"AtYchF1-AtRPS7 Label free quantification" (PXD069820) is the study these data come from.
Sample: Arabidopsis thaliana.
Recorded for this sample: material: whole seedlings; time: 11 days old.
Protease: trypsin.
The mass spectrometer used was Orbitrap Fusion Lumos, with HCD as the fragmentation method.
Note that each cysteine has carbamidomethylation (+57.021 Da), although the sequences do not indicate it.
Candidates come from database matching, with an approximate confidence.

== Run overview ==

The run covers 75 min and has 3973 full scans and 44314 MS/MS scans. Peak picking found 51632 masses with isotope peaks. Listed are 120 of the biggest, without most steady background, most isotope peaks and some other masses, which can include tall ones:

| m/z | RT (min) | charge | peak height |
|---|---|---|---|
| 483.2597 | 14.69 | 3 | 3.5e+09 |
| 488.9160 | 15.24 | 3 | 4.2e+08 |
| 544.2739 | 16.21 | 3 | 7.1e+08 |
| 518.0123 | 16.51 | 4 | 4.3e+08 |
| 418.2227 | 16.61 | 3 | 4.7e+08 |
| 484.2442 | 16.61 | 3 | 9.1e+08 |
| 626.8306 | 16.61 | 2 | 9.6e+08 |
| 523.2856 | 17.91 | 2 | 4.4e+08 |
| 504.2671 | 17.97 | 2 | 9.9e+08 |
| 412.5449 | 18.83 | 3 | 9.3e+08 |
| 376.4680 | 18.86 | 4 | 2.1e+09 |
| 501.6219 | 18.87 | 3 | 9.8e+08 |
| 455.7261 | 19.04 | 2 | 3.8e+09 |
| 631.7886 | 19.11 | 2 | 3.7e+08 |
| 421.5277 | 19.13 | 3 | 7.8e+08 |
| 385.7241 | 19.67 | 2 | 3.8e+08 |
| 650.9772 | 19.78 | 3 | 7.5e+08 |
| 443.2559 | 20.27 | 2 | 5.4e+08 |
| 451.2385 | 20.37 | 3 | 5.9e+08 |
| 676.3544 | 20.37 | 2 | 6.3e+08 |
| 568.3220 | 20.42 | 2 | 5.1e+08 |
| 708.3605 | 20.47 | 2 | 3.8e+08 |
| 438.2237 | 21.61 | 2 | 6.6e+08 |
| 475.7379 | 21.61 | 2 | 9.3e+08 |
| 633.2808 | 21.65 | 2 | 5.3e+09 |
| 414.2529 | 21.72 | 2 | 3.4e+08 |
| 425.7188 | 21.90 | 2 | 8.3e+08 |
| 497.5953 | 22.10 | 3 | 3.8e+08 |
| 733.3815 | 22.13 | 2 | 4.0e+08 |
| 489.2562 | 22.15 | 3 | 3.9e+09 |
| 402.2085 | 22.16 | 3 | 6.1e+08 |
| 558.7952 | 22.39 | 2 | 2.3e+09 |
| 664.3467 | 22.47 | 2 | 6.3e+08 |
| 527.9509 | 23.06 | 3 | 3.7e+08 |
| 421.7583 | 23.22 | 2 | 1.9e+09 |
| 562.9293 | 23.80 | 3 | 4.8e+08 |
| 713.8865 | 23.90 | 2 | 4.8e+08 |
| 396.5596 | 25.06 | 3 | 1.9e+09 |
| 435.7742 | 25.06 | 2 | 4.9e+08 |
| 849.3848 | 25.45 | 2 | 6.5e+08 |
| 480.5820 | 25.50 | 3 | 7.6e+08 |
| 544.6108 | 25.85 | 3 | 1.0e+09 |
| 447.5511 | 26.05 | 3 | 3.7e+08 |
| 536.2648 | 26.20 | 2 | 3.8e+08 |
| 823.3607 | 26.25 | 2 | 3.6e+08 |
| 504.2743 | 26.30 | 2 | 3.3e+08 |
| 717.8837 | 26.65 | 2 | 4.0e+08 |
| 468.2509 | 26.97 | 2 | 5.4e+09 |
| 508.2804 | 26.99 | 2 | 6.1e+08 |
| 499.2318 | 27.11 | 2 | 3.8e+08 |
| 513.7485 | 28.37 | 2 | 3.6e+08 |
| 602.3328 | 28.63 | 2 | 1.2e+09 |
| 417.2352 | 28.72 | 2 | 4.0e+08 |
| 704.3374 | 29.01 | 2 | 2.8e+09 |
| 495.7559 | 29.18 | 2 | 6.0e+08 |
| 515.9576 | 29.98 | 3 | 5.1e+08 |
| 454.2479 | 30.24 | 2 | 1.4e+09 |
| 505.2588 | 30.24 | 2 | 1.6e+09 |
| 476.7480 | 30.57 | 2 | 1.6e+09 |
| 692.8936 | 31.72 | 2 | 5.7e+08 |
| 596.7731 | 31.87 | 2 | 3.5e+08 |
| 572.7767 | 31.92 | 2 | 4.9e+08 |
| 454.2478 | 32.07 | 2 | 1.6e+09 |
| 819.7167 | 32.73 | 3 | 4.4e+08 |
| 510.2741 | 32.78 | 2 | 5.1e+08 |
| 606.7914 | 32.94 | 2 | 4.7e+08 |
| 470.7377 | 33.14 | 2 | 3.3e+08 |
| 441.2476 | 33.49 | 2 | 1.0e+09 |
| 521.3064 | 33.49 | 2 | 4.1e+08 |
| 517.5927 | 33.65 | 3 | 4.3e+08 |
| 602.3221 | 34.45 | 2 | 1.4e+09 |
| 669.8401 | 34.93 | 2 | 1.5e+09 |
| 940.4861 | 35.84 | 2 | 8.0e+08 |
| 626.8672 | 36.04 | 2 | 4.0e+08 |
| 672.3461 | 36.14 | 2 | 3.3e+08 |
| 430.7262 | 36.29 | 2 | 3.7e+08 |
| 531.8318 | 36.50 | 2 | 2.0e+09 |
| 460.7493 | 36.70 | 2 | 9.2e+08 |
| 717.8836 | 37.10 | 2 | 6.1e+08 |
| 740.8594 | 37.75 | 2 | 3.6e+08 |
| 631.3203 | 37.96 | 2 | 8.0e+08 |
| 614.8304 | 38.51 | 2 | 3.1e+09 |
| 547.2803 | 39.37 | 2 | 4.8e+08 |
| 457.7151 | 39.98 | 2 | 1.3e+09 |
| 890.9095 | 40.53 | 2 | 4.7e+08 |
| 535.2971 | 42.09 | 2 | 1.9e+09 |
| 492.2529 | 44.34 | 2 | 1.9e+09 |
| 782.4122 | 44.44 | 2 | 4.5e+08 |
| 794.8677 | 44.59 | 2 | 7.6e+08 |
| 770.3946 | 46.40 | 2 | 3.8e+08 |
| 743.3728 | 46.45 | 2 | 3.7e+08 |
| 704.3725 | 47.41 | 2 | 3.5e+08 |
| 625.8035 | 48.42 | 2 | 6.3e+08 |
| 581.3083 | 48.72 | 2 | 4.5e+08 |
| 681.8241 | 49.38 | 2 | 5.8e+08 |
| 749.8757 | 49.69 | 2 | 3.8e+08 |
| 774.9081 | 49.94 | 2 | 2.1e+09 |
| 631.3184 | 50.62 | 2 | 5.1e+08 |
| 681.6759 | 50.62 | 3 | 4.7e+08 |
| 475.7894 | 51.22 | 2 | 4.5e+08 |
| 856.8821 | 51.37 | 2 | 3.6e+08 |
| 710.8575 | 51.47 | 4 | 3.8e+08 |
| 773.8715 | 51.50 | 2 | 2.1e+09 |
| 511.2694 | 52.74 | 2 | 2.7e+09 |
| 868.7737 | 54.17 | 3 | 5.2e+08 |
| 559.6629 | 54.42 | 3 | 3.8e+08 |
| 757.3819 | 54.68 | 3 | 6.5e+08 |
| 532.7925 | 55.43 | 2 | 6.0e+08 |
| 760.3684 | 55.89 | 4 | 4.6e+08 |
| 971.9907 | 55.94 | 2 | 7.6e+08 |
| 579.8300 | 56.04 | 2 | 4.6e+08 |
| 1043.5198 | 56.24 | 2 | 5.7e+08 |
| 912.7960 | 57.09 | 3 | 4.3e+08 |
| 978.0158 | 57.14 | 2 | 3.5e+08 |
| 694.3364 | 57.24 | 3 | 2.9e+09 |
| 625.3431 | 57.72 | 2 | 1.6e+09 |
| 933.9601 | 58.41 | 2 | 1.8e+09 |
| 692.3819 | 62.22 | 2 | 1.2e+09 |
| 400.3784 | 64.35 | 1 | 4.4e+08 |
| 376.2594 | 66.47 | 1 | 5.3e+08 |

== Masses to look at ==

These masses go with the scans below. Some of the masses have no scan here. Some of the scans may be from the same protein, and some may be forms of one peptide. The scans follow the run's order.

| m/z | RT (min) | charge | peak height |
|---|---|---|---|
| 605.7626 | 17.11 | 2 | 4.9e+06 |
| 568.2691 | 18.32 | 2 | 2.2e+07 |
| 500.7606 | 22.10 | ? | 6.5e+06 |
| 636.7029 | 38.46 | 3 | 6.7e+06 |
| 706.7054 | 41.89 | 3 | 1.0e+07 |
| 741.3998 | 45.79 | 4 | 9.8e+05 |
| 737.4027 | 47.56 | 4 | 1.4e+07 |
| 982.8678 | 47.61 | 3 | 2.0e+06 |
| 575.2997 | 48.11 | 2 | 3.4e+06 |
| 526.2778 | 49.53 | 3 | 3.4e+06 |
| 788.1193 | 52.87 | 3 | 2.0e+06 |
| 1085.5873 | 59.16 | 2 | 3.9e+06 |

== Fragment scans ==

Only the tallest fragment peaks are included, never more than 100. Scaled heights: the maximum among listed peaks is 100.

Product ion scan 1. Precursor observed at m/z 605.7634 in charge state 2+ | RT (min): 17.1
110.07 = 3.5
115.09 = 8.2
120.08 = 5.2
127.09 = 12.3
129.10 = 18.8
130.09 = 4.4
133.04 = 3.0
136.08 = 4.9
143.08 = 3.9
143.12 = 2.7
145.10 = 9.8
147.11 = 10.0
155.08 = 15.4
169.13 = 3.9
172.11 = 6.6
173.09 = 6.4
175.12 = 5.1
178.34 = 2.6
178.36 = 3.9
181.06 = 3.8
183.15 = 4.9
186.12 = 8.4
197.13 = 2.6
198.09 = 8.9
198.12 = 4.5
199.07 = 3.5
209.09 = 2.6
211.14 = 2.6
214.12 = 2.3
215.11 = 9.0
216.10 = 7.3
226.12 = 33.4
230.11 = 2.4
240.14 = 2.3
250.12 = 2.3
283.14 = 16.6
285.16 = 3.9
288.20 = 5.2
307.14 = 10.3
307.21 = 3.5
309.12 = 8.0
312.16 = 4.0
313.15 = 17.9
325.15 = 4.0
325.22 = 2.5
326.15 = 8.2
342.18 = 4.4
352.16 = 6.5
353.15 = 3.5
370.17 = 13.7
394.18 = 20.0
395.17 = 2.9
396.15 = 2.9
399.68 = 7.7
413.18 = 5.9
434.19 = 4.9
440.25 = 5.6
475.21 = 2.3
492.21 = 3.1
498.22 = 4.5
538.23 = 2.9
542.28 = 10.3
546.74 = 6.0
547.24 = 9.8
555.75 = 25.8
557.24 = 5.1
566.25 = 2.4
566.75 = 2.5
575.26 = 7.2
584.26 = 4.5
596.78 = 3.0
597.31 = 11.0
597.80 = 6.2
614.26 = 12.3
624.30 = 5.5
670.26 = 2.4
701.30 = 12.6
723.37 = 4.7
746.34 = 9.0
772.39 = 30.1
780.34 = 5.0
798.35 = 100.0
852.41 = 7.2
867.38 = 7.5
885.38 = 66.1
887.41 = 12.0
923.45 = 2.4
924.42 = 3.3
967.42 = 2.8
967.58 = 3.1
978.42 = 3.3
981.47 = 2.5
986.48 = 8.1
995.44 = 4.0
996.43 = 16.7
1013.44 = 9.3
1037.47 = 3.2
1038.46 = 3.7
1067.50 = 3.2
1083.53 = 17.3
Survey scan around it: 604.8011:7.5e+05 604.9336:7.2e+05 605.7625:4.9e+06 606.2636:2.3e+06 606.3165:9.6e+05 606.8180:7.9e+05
First choice: [+43.0058]-GPQSPSGYSCK
How sure: more likely than not, 80%
Competing matches: nothing close
Protein: Germin-like protein subfamily 3 member 3 (GER3, P94072), if the peptide is right
Assignments:
* 129.10 = y1-H2O
* 130.09 = y1-NH3
* 133.04 = imm. C(cam)
* 136.08 = imm. Y
* 147.11 = y1
* 198.09 = b2
* 198.12 = int PQ-CO
* 216.10 = int QS
* 226.12 = int PQ
* 307.14 = y2
* 309.12 = b3-NH3
* 313.15 = int PQS
* 326.15 = b3
* 394.18 = y3
* 395.17 = b4-H2O
* 396.15 = b4-NH3
* 399.68 = y7^2+
* 413.18 = b4
* 434.19 = y8-H2O^2+
* 492.21 = int PSGYS
* 498.22 = y9-H2O^2+
* 546.74 = y10-H2O^2+
* 547.24 = y10-NH3^2+
* 555.75 = y10^2+
* 557.24 = y4
* 614.26 = y5
* 701.30 = y6
* 780.34 = y7-H2O
* 798.35 = y7
* 885.38 = y8
* 1013.44 = y9

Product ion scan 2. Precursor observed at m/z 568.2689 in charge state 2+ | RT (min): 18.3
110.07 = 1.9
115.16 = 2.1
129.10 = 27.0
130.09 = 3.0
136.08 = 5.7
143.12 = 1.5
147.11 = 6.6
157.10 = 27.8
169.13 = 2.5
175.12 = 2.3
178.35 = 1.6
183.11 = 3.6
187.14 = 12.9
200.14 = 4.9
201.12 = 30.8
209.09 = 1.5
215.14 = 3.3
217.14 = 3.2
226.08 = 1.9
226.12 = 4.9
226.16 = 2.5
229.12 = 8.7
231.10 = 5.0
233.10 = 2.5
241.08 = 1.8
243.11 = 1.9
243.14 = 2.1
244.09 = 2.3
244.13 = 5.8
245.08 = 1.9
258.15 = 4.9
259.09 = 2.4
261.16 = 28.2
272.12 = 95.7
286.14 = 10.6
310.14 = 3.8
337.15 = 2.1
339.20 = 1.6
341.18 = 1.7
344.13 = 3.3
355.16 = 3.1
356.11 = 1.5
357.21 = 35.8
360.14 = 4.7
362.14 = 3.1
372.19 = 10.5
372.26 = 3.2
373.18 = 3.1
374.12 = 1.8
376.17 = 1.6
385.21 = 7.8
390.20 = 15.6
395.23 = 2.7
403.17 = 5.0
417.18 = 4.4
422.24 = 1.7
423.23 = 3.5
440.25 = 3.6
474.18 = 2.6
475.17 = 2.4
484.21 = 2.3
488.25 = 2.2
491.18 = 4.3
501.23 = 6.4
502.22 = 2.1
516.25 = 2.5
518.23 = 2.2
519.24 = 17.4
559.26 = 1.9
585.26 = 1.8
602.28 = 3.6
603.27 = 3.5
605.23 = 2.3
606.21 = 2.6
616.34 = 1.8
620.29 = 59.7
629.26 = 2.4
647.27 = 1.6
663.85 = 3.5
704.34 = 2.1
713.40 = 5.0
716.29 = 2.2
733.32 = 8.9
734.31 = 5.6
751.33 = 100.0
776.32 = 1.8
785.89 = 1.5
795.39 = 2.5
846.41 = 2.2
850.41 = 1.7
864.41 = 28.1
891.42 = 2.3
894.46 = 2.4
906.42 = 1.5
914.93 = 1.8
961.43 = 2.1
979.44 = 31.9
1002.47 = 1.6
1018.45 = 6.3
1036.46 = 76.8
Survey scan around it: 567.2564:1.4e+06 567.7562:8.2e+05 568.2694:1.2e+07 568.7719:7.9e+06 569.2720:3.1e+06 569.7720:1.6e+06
First choice: VGDIMTEENK
How sure: almost certain, 99%
Competing matches: nothing close
Protein: CBS domain-containing protein CBSX3, mitochondrial (CBSX3, Q9LEV3)
Assignments:
* 129.10 = a2
* 130.09 = y1-NH3
* 147.11 = y1
* 157.10 = b2
* 201.12 = int DI-CO
* 226.08 = int EN-H2O
* 229.12 = int DI
* 231.10 = int TE
* 233.10 = int MT
* 241.08 = int EE-H2O
* 243.14 = y2-H2O
* 244.09 = int EN
* 244.13 = a3
* 259.09 = int EE
* 261.16 = y2
* 272.12 = b3
* 286.14 = int GDI
* 344.13 = int MTE-H2O
* 357.21 = a4
* 362.14 = int MTE
* 372.19 = y3-H2O
* 373.18 = y3-NH3
* 376.17 = y6^2+
* 385.21 = b4
* 390.20 = y3
* 417.18 = int GDIM
* 474.18 = int TEEN
* 488.25 = a5
* 491.18 = int MTEE
* 501.23 = y4-H2O
* 502.22 = y4-NH3
* 516.25 = b5
* 519.24 = y4
* 559.26 = precursor-H2O^2+
* 602.28 = y5-H2O
* 603.27 = y5-NH3
* 620.29 = y5
* 733.32 = y6-H2O
* 751.33 = y6
* 846.41 = y7-H2O
* 864.41 = y7
* 961.43 = y8-H2O
* 979.44 = y8
* 1018.45 = y9-H2O
* 1036.46 = y9

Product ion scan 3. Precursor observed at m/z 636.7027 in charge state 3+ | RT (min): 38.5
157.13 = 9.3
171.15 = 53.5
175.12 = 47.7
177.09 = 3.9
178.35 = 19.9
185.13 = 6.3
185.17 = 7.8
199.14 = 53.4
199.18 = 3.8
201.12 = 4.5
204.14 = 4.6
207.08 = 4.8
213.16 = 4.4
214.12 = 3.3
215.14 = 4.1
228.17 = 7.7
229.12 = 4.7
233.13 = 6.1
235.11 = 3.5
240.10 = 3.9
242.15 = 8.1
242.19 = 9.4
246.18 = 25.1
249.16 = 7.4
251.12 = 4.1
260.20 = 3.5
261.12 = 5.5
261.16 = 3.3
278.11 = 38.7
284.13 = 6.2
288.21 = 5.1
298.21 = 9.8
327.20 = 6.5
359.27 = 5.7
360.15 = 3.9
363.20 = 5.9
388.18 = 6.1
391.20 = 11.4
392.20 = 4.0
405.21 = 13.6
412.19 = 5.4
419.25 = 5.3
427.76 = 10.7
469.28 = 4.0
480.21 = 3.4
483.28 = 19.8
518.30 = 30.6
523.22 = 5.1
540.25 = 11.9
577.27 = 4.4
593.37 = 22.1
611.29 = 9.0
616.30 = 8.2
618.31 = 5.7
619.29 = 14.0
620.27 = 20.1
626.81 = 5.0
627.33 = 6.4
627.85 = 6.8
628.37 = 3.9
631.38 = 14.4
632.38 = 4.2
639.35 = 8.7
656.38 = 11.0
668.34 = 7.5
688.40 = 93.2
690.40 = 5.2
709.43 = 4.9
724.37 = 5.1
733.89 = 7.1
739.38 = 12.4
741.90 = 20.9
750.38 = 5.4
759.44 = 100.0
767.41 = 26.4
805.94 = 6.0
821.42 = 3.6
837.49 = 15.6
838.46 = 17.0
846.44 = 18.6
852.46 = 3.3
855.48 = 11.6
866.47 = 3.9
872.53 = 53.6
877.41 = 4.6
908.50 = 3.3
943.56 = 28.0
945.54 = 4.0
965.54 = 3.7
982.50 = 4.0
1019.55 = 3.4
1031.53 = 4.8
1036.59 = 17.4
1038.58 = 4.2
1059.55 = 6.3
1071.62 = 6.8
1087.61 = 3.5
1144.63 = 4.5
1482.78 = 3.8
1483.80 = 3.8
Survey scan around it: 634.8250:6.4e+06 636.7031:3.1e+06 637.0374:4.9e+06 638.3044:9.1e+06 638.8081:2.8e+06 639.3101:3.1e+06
First choice: VVVKPGEQQALAGIITER
How sure: almost certain, 99%
Competing matches: nothing close
Protein: CBS domain-containing protein CBSX3, mitochondrial (CBSX3, Q9LEV3)
Assignments:
* 157.13 = int AL-CO
* 171.15 = a2
* 175.12 = y1
* 185.13 = int AL
* 199.14 = b2
* 215.14 = int IT
* 228.17 = int VK
* 242.15 = int LAG
* 284.13 = int PGE
* 298.21 = b3
* 388.18 = y3-NH3
* 405.21 = y3
* 412.19 = int PGEQ
* 419.25 = b8^2+
* 427.76 = y8-H2O^2+
* 483.28 = b9^2+
* 518.30 = y4
* 540.25 = int PGEQQ
* 631.38 = y5
* 688.40 = y6
* 709.43 = b7
* 741.90 = y14^2+
* 759.44 = y7
* 805.94 = y15^2+
* 837.49 = b8
* 855.48 = y16^2+
* 872.53 = y8
* 943.56 = y9
* 965.54 = b9
* 1019.55 = b10-NH3
* 1036.59 = b10
* 1071.62 = y10

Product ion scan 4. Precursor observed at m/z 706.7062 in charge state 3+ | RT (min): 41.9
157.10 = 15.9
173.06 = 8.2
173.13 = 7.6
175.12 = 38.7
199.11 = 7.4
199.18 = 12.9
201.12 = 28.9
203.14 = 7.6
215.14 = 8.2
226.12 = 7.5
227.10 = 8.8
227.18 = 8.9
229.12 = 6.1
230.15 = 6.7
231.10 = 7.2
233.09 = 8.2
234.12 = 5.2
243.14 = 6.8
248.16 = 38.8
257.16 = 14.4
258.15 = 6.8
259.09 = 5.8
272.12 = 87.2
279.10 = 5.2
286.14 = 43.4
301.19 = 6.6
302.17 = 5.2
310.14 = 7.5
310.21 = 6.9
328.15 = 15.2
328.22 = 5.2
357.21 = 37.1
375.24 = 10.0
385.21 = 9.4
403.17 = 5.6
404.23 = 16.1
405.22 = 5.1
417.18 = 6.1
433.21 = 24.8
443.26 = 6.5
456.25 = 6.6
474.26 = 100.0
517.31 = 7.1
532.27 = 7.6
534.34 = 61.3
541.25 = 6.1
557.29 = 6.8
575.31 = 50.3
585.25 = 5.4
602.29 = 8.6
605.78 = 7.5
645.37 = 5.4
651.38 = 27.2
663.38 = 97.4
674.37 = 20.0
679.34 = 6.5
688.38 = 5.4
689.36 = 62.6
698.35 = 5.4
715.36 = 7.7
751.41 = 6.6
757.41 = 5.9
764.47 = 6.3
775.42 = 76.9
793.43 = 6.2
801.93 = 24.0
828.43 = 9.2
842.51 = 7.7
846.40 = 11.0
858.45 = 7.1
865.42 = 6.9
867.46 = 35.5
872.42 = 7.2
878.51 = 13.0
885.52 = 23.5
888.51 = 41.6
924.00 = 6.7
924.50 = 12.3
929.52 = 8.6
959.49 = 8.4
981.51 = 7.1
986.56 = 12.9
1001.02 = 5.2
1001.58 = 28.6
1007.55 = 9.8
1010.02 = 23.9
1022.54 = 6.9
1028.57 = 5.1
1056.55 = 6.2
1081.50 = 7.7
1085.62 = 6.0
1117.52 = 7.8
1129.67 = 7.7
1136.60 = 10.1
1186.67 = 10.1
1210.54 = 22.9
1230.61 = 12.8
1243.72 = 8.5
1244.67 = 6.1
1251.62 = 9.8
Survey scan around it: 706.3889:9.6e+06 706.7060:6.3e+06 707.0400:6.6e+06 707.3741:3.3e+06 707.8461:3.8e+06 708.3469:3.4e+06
Relative to scan 2, this peptide measures about 982.57 Da heavier. Recurring here: that scan's b2, b3 and b4. Moved by the same mass, divided by the ion's charge: that scan's y2 to 1243.72 (y11 here), y6^2+ to 867.46 (y15^2+ here).
First choice: VGDIMTEENKLITVTPETK
How sure: almost certain, 99%
Competing matches: nothing close
Protein: CBS domain-containing protein CBSX3, mitochondrial (CBSX3, Q9LEV3)
Assignments:
* 157.10 = b2
* 173.06 = int GD
* 173.13 = int TV-CO
* 199.11 = int TP
* 199.18 = int LI-CO
* 201.12 = int TV
* 215.14 = int IT
* 227.10 = int PE
* 227.18 = int LI
* 229.12 = y4-NH3^2+
* 230.15 = y2-H2O
* 231.10 = int TE
* 233.09 = int MT
* 248.16 = y2
* 259.09 = int EE
* 272.12 = b3
* 286.14 = int GDI
* 302.17 = int TVT
* 310.14 = int TPE-H2O
* 310.21 = int LIT-H2O
* 328.15 = int TPE
* 328.22 = int LIT
* 357.21 = a4
* 385.21 = b4
* 417.18 = int GDIM
* 456.25 = y4-H2O
* 474.26 = y4
* 557.29 = y5-H2O
* 575.31 = y5
* 674.37 = y6
* 751.41 = y13^2+
* 757.41 = y7-H2O
* 775.42 = y7
* 793.43 = y14-NH3^2+
* 801.93 = y14^2+
* 858.45 = y15-H2O^2+
* 867.46 = y15^2+
* 888.51 = y8
* 924.00 = y16^2+
* 924.50 = y16^2+ isotope
* 981.51 = y17^2+
* 1001.02 = y18-H2O^2+
* 1001.58 = y9
* 1010.02 = y18^2+
* 1117.52 = b10
* 1230.61 = b11
* 1243.72 = y11

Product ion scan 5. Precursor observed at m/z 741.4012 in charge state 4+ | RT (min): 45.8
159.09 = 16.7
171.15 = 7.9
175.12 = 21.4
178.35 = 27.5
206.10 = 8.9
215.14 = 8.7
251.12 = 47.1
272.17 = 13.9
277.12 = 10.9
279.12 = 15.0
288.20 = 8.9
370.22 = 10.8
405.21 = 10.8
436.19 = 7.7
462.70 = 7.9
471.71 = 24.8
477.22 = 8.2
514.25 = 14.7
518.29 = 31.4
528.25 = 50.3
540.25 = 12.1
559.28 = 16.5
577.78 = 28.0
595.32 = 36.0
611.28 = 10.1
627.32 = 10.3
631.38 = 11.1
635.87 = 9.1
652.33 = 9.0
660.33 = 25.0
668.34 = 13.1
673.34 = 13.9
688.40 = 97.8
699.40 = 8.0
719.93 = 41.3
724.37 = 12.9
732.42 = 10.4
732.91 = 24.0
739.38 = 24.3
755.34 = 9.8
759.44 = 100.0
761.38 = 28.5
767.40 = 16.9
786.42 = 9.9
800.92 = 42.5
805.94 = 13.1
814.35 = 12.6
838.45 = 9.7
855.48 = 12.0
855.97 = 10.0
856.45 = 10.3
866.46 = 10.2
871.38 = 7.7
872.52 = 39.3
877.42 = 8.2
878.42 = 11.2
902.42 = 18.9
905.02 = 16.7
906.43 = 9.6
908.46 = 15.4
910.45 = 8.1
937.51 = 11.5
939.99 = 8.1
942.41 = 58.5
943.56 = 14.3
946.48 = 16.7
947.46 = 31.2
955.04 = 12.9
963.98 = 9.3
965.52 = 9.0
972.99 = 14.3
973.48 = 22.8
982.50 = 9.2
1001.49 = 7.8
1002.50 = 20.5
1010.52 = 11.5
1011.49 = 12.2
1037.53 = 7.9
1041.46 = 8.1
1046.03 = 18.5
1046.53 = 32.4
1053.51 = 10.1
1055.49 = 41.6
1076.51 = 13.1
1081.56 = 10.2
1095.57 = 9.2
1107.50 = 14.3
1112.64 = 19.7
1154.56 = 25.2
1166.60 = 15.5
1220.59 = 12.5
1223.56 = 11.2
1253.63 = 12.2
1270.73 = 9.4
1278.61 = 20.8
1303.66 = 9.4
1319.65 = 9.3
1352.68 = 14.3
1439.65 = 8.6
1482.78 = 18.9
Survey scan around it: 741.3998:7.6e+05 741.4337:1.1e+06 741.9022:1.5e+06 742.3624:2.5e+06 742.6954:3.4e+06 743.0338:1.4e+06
Compared with scan 3, this peptide measures about 1054.49 Da heavier. Shared peaks include scan 3's y4, y5, y6, y7, y8, y9, y15^2+ and y16^2+. Moved by the same mass, divided by the ion's charge: scan 3's b2 to 1253.63 (b12 here), b3 to 1352.68 (b13 here), b8^2+ to 946.48 (b18^2+ here), b9^2+ to 1010.52 (b19^2+ here).
First choice: SM[+15.9949]TQHNVGALVVVKPGEQQALAGIITER
How sure: almost certain, 99%
Competing matches: nothing close
Protein: CBS domain-containing protein CBSX3, mitochondrial (CBSX3, Q9LEV3)
Assignments:
* 175.12 = y1
* 215.14 = int IT
* 405.21 = y3
* 436.19 = b8^2+
* 462.70 = b9-H2O^2+
* 471.71 = b9^2+
* 518.29 = y4
* 528.25 = b10^2+
* 577.78 = b11^2+
* 611.28 = int PGEQQA
* 627.32 = b12^2+
* 631.38 = y5
* 668.34 = b13-NH3^2+
* 688.40 = y6
* 759.44 = y7
* 805.94 = y15^2+
* 814.35 = b7
* 855.48 = y16^2+
* 871.38 = b8
* 872.52 = y8
* 905.02 = y17^2+
* 942.41 = b9
* 943.56 = y9
* 946.48 = b18^2+
* 1010.52 = b19^2+
* 1037.53 = b20-NH3^2+
* 1046.03 = b20^2+
* 1046.53 = b20^2+ isotope
* 1055.49 = b10
* 1154.56 = b11
* 1166.60 = b23^2+
* 1253.63 = b12
* 1352.68 = b13
* 1482.78 = y14
Probably co-isolated: AHPGNPVISEFEWTTGETPR (3+, m/z 742.36): y2 272.17, b5 477.22, y5 559.28, y6 660.33, b7 673.34, y7 761.38, b8 786.42, b10 1002.50, y9 1076.51, y10 1223.56, b12 1278.61, y12 1439.65

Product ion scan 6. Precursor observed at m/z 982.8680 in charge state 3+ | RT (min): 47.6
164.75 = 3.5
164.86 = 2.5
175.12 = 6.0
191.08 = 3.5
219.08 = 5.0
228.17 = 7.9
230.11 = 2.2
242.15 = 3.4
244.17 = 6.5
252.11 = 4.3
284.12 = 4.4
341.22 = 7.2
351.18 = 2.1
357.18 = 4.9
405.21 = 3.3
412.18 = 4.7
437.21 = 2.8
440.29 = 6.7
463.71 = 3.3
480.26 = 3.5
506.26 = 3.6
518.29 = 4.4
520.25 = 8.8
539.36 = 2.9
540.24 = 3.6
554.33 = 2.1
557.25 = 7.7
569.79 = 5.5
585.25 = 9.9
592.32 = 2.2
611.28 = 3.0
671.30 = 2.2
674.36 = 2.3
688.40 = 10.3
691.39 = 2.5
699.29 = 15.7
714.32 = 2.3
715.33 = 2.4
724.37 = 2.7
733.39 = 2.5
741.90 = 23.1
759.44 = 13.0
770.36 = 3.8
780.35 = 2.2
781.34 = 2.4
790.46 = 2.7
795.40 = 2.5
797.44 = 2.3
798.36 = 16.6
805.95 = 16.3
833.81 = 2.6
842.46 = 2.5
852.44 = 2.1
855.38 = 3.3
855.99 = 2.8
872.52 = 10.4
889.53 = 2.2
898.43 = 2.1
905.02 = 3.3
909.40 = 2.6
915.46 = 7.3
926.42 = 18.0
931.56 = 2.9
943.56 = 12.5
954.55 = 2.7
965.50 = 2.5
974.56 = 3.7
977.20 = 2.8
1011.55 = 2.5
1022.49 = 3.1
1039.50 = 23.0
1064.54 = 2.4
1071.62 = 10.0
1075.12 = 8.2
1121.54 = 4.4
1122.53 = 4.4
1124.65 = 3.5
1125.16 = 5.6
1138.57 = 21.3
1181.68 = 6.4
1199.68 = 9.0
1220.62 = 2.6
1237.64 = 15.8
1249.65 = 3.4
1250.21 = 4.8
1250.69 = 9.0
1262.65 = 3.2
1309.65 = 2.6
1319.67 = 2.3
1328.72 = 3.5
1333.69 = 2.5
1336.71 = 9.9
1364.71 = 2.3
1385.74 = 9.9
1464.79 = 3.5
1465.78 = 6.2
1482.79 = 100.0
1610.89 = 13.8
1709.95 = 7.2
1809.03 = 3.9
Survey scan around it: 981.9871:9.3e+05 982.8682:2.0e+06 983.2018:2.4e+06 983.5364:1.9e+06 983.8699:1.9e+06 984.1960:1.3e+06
Relative to scan 5, the neutral mass is about 15.99 Da lighter. Recurring here: scan 5's y4, y6, y7, y8, y9, y14, y15^2+ and y17^2+. Moved by the same mass, divided by the ion's charge: scan 5's b7 to 798.36, b8 to 855.38, b9 to 926.42, b9^2+ to 463.71, b10 to 1039.50.
First choice: SMTQHNVGALVVVKPGEQQALAGIITER
How sure: almost certain, 99%
Competing matches: nothing close
Protein: CBS domain-containing protein CBSX3, mitochondrial (CBSX3, Q9LEV3)
Assignments:
* 175.12 = y1
* 191.08 = a2
* 219.08 = b2
* 228.17 = int VK
* 230.11 = int TQ
* 242.15 = int GAL
* 252.11 = int HN
* 284.12 = b5-H2O^2+
* 341.22 = int VGAL
* 351.18 = int HNV
* 405.21 = y3
* 412.18 = int PGEQ
* 463.71 = b9^2+
* 518.29 = y4
* 520.25 = b10^2+
* 540.24 = int PGEQQ
* 557.25 = a5
* 569.79 = b11^2+
* 585.25 = b5
* 611.28 = int PGEQQA
* 671.30 = a6
* 688.40 = y6
* 699.29 = b6
* 733.39 = y14-NH3^2+
* 741.90 = y14^2+
* 759.44 = y7
* 770.36 = a7
* 780.35 = b7-H2O
* 797.44 = y15-NH3^2+
* 798.36 = b7
* 805.95 = y15^2+
* 855.38 = b8
* 872.52 = y8
* 898.43 = a9
* 905.02 = y17^2+
* 909.40 = b9-NH3
* 926.42 = b9
* 943.56 = y9
* 954.55 = y18^2+
* 977.20 = precursor-NH3^3+
* 1039.50 = b10
* 1071.62 = y10
* 1075.12 = y21^2+
* 1121.54 = b11-NH3
* 1124.65 = y22^2+
* 1125.16 = y22^2+ isotope
* 1138.57 = b11
* 1181.68 = y23^2+
* 1199.68 = y11
* 1220.62 = b12-NH3
* 1237.64 = b12
* 1250.21 = y24^2+
* 1328.72 = y12
* 1336.71 = b13
* 1385.74 = y13
* 1464.79 = b14
* 1465.78 = y14-NH3
* 1482.79 = y14
* 1610.89 = y15
* 1709.95 = y16
* 1809.03 = y17

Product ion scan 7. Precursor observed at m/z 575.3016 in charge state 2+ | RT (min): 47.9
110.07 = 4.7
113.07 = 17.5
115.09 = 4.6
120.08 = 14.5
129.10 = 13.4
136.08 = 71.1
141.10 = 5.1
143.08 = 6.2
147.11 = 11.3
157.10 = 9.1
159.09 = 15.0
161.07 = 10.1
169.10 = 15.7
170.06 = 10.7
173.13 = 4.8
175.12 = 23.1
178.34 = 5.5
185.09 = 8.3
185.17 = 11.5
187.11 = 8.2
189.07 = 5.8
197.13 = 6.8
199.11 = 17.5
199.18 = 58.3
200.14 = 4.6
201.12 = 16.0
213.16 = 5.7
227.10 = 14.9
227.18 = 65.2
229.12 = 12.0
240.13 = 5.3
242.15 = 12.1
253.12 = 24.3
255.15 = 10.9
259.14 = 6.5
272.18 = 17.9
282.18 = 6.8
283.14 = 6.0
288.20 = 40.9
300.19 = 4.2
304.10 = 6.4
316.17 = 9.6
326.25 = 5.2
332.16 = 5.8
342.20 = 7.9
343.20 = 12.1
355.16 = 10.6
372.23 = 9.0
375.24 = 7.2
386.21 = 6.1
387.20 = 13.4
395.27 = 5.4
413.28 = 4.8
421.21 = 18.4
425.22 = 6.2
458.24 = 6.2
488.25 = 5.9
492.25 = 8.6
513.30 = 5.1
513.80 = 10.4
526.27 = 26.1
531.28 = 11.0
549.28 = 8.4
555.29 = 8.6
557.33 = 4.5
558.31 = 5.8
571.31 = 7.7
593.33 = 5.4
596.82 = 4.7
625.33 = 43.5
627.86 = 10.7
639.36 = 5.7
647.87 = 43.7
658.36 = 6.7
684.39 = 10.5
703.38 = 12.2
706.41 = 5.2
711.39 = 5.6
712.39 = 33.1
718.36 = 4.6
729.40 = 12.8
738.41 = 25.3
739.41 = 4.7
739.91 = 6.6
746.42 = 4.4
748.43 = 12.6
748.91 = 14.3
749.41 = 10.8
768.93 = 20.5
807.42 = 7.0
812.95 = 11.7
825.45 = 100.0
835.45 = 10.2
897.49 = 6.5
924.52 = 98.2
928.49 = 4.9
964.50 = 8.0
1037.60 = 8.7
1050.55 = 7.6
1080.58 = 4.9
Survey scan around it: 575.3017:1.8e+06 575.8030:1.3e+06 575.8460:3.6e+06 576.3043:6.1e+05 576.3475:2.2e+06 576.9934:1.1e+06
First choice: AAVTPAFAPAYA
How sure: more likely than not, 80%
Competing matches: nothing close
Protein: Germin-like protein subfamily 3 member 3 (GER3, P94072), if the peptide is right
Assignments:
* 115.09 = a2
* 120.08 = imm. F
* 136.08 = imm. Y
* 143.08 = b2
* 242.15 = b3
* 253.12 = y2
* 343.20 = b4
* 421.21 = y4
* 492.25 = y5
* 658.36 = b7
* 711.39 = b8-H2O
* 729.40 = b8
* 897.49 = b10

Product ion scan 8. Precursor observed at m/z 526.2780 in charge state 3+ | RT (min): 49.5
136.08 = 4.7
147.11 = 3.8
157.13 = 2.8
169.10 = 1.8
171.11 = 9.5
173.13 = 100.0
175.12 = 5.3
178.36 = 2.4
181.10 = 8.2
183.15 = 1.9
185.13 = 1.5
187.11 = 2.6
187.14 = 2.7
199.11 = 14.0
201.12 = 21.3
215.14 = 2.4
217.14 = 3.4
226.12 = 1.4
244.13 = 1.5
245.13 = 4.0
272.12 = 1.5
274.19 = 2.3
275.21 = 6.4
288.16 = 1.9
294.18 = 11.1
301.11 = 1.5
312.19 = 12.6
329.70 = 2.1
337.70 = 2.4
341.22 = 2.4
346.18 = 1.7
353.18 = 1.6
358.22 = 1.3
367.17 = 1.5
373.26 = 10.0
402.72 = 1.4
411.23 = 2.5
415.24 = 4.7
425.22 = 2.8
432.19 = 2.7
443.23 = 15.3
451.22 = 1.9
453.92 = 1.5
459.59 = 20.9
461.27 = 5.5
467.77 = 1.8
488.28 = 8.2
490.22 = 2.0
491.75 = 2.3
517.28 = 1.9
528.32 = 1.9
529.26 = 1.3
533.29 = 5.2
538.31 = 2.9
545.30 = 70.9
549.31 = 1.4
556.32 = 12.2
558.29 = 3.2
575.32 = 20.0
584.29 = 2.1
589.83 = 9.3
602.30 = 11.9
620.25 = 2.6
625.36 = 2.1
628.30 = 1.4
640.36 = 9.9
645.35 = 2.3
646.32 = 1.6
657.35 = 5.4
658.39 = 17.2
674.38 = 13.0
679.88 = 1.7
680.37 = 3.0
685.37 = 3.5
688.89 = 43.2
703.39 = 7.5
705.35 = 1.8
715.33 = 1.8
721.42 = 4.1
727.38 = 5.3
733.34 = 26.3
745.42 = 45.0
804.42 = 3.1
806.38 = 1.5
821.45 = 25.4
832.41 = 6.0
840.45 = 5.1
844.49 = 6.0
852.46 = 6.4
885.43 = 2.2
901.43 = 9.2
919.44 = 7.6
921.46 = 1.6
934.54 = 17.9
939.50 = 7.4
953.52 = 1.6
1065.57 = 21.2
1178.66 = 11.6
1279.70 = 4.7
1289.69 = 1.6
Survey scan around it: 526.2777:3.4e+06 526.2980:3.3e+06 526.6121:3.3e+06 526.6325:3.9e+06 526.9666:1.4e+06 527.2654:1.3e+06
First choice: DKGMIGMVSIGDVVR
How sure: almost certain, 99%
Competing matches: nothing close
Protein: CBS domain-containing protein CBSX3, mitochondrial (CBSX3, Q9LEV3)
Assignments:
* 175.12 = y1
* 226.12 = b2-H2O
* 244.13 = b2
* 272.12 = int GDV
* 274.19 = y2
* 329.70 = y6^2+
* 367.17 = b7^2+
* 373.26 = y3
* 432.19 = b4
* 451.22 = b9-H2O^2+
* 488.28 = y4
* 545.30 = y5
* 584.29 = b6-H2O
* 602.30 = b6
* 658.39 = y6
* 715.33 = b7-H2O
* 733.34 = b7
* 745.42 = y7
* 832.41 = b8
* 844.49 = y8
* 901.43 = b9-H2O
* 919.44 = b9
Probably co-isolated: SIPTIMIFVNGEKK (3+, m/z 526.30): y1 147.11, b2 201.12, y2 275.21, y4 461.27, y5 575.32, y6 674.38, y7 821.45, y8 934.54, y9 1065.57, y10 1178.66, y11 1279.70

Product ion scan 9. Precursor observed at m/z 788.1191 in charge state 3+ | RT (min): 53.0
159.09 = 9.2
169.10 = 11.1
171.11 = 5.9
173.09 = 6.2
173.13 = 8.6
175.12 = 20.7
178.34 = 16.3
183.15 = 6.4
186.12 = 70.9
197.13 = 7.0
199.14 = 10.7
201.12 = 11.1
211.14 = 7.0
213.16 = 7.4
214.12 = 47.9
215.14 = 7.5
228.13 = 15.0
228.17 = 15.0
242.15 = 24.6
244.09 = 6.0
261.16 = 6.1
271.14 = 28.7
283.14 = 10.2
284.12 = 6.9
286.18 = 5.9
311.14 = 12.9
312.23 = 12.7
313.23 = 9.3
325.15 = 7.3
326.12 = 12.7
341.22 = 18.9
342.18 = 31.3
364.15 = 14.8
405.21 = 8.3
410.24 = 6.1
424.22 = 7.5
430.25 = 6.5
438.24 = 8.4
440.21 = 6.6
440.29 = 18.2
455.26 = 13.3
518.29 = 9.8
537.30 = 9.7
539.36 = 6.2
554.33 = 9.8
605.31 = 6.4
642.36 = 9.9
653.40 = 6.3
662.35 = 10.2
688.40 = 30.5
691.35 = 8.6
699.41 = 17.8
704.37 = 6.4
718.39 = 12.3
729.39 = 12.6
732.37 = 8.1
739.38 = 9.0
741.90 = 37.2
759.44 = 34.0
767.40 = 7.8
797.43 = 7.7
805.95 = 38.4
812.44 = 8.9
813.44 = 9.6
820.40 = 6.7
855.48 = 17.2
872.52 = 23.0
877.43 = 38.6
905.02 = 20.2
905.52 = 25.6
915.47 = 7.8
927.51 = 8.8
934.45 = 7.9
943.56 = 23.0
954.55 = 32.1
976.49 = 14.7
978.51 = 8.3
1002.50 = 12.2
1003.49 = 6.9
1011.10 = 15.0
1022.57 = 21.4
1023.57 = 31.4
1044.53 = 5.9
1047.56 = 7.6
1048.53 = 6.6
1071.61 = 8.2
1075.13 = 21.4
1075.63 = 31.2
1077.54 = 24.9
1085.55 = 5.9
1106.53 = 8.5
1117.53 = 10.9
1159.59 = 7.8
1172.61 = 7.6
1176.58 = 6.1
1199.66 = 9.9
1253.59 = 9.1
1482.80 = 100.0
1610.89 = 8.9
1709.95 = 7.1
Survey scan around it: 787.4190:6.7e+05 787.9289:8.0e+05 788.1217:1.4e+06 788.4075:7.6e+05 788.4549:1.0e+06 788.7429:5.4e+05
Relative to scan 3, this peptide measures about 454.25 Da heavier. Shared peaks include scan 3's y6, y7, y8, y9, y10, y14^2+, y15^2+ and y16^2+. Moved by the same mass: scan 3's b2 to 653.40 (b7 here).
First choice: NVGALVVVKPGEQQALAGIITER
How sure: almost certain, 99%
Competing matches: nothing close
Protein: CBS domain-containing protein CBSX3, mitochondrial (CBSX3, Q9LEV3)
Assignments:
* 171.11 = int GI
* 175.12 = y1
* 186.12 = a2
* 197.13 = int IT-H2O
* 199.14 = int VV
* 213.16 = int LV
* 214.12 = b2
* 215.14 = int IT
* 228.13 = int VGA
* 228.17 = int VK
* 242.15 = int GAL
* 271.14 = b3
* 284.12 = int PGE
* 312.23 = int LVV
* 325.15 = b4-NH3
* 341.22 = int VGAL
* 342.18 = b4
* 405.21 = y3
* 438.24 = b5-NH3
* 455.26 = b5
* 518.29 = y4
* 537.30 = b6-NH3
* 554.33 = b6
* 653.40 = b7
* 688.40 = y6
* 741.90 = y14^2+
* 759.44 = y7
* 797.43 = y15-NH3^2+
* 805.95 = y15^2+
* 855.48 = y16^2+
* 872.52 = y8
* 905.02 = y17^2+
* 905.52 = y17^2+ isotope
* 943.56 = y9
* 954.55 = y18^2+
* 1011.10 = y19^2+
* 1071.61 = y10
* 1075.13 = y21^2+
* 1075.63 = y21^2+ isotope
* 1482.80 = y14
* 1610.89 = y15
* 1709.95 = y16

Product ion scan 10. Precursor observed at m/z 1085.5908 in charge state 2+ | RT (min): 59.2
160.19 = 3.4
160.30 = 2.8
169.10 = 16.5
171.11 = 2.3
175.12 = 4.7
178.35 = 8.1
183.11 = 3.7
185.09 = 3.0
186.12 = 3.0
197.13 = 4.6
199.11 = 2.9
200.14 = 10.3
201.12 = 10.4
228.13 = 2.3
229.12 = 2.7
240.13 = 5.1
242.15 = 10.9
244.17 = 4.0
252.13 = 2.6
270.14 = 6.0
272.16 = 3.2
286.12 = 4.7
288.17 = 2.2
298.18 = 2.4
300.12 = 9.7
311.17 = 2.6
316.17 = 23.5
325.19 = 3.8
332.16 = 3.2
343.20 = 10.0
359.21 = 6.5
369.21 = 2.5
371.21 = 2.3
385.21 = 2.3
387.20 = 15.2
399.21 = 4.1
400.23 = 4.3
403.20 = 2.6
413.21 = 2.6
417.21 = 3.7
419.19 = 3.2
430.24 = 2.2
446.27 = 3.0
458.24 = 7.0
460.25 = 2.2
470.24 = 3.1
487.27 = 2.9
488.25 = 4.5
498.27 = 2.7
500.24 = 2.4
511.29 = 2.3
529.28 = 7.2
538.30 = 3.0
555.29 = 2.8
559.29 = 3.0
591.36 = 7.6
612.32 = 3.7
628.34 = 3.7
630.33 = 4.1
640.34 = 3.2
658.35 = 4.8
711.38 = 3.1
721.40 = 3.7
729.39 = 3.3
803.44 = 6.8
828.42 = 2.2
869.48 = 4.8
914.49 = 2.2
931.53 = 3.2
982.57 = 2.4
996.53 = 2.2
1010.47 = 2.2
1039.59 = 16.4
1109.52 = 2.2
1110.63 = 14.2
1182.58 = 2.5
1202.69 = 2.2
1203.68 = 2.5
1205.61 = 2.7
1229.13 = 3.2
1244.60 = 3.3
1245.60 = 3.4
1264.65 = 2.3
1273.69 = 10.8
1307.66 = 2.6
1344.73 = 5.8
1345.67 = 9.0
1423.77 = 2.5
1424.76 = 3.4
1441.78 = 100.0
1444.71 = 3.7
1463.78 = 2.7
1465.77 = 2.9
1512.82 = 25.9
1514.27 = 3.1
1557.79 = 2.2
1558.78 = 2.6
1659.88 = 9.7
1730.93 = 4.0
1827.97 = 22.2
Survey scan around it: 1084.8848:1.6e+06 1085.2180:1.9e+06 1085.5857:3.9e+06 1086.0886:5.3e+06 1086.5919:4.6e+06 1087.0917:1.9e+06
First choice: AAVTPAFAPAYAGIN[-17.0265]GLGVSLAR
How sure: more likely than not, 70%
Competing matches: nothing close
Protein: Germin-like protein subfamily 3 member 3 (GER3, P94072), if the peptide is right
Assignments:
* 169.10 = int PA
* 171.11 = int AV
* 175.12 = y1
* 183.11 = int VT-H2O
* 199.11 = int TP
* 201.12 = int VT
* 228.13 = int GLG
* 240.13 = int APA
* 242.15 = b3
* 252.13 = int TPA-H2O
* 270.14 = int TPA
* 272.16 = int AVT
* 298.18 = int VTP
* 316.17 = int PAF
* 325.19 = b4-H2O
* 332.16 = int PAY
* 343.20 = b4
* 369.21 = int AVTP
* 387.20 = int PAFA
* 403.20 = int APAY
* 417.21 = int TPAF
* 446.27 = y4
* 511.29 = b6
* 555.29 = int PAFAPA
* 628.34 = y13-H2O^2+
* 640.34 = b7-H2O
* 658.35 = b7
* 711.38 = b8-H2O
* 721.40 = y15^2+
* 729.39 = b8
* 869.48 = y9
* 914.49 = y19^2+
* 982.57 = y10
* 1039.59 = y11
* 1110.63 = y12
* 1273.69 = y13
* 1344.73 = y14
* 1423.77 = y15-H2O
* 1424.76 = y15-NH3
* 1441.78 = y15
* 1512.82 = y16
* 1659.88 = y17
* 1730.93 = y18
* 1827.97 = y19

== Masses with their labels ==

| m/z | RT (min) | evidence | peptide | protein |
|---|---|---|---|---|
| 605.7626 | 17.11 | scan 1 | [+43.0058]-GPQSPSGYSCK (uncertain) | GER3, if the peptide is right |
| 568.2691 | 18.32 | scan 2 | VGDIMTEENK | CBSX3 |
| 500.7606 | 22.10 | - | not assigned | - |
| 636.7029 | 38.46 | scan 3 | VVVKPGEQQALAGIITER | CBSX3 |
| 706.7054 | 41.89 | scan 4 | VGDIMTEENKLITVTPETK | CBSX3 |
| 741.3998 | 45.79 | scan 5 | SM[+15.9949]TQHNVGALVVVKPGEQQALAGIITER | CBSX3 |
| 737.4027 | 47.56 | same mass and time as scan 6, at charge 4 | SMTQHNVGALVVVKPGEQQALAGIITER | CBSX3 |
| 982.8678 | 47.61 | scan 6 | SMTQHNVGALVVVKPGEQQALAGIITER | CBSX3 |
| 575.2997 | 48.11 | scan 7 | AAVTPAFAPAYA (uncertain) | GER3, if the peptide is right |
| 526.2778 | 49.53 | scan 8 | DKGMIGMVSIGDVVR | CBSX3 |
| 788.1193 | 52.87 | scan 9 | NVGALVVVKPGEQQALAGIITER | CBSX3 |
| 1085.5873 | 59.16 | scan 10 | AAVTPAFAPAYAGIN[-17.0265]GLGVSLAR (uncertain) | GER3, if the peptide is right |

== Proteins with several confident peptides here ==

- Scans 2, 3, 4, 5, 6, 8 and 9: 6 peptides of CBS domain-containing protein CBSX3, mitochondrial (CBSX3, Q9LEV3). These scans cover residues 87-114, 132-150 and 171-185 of its 206 residues.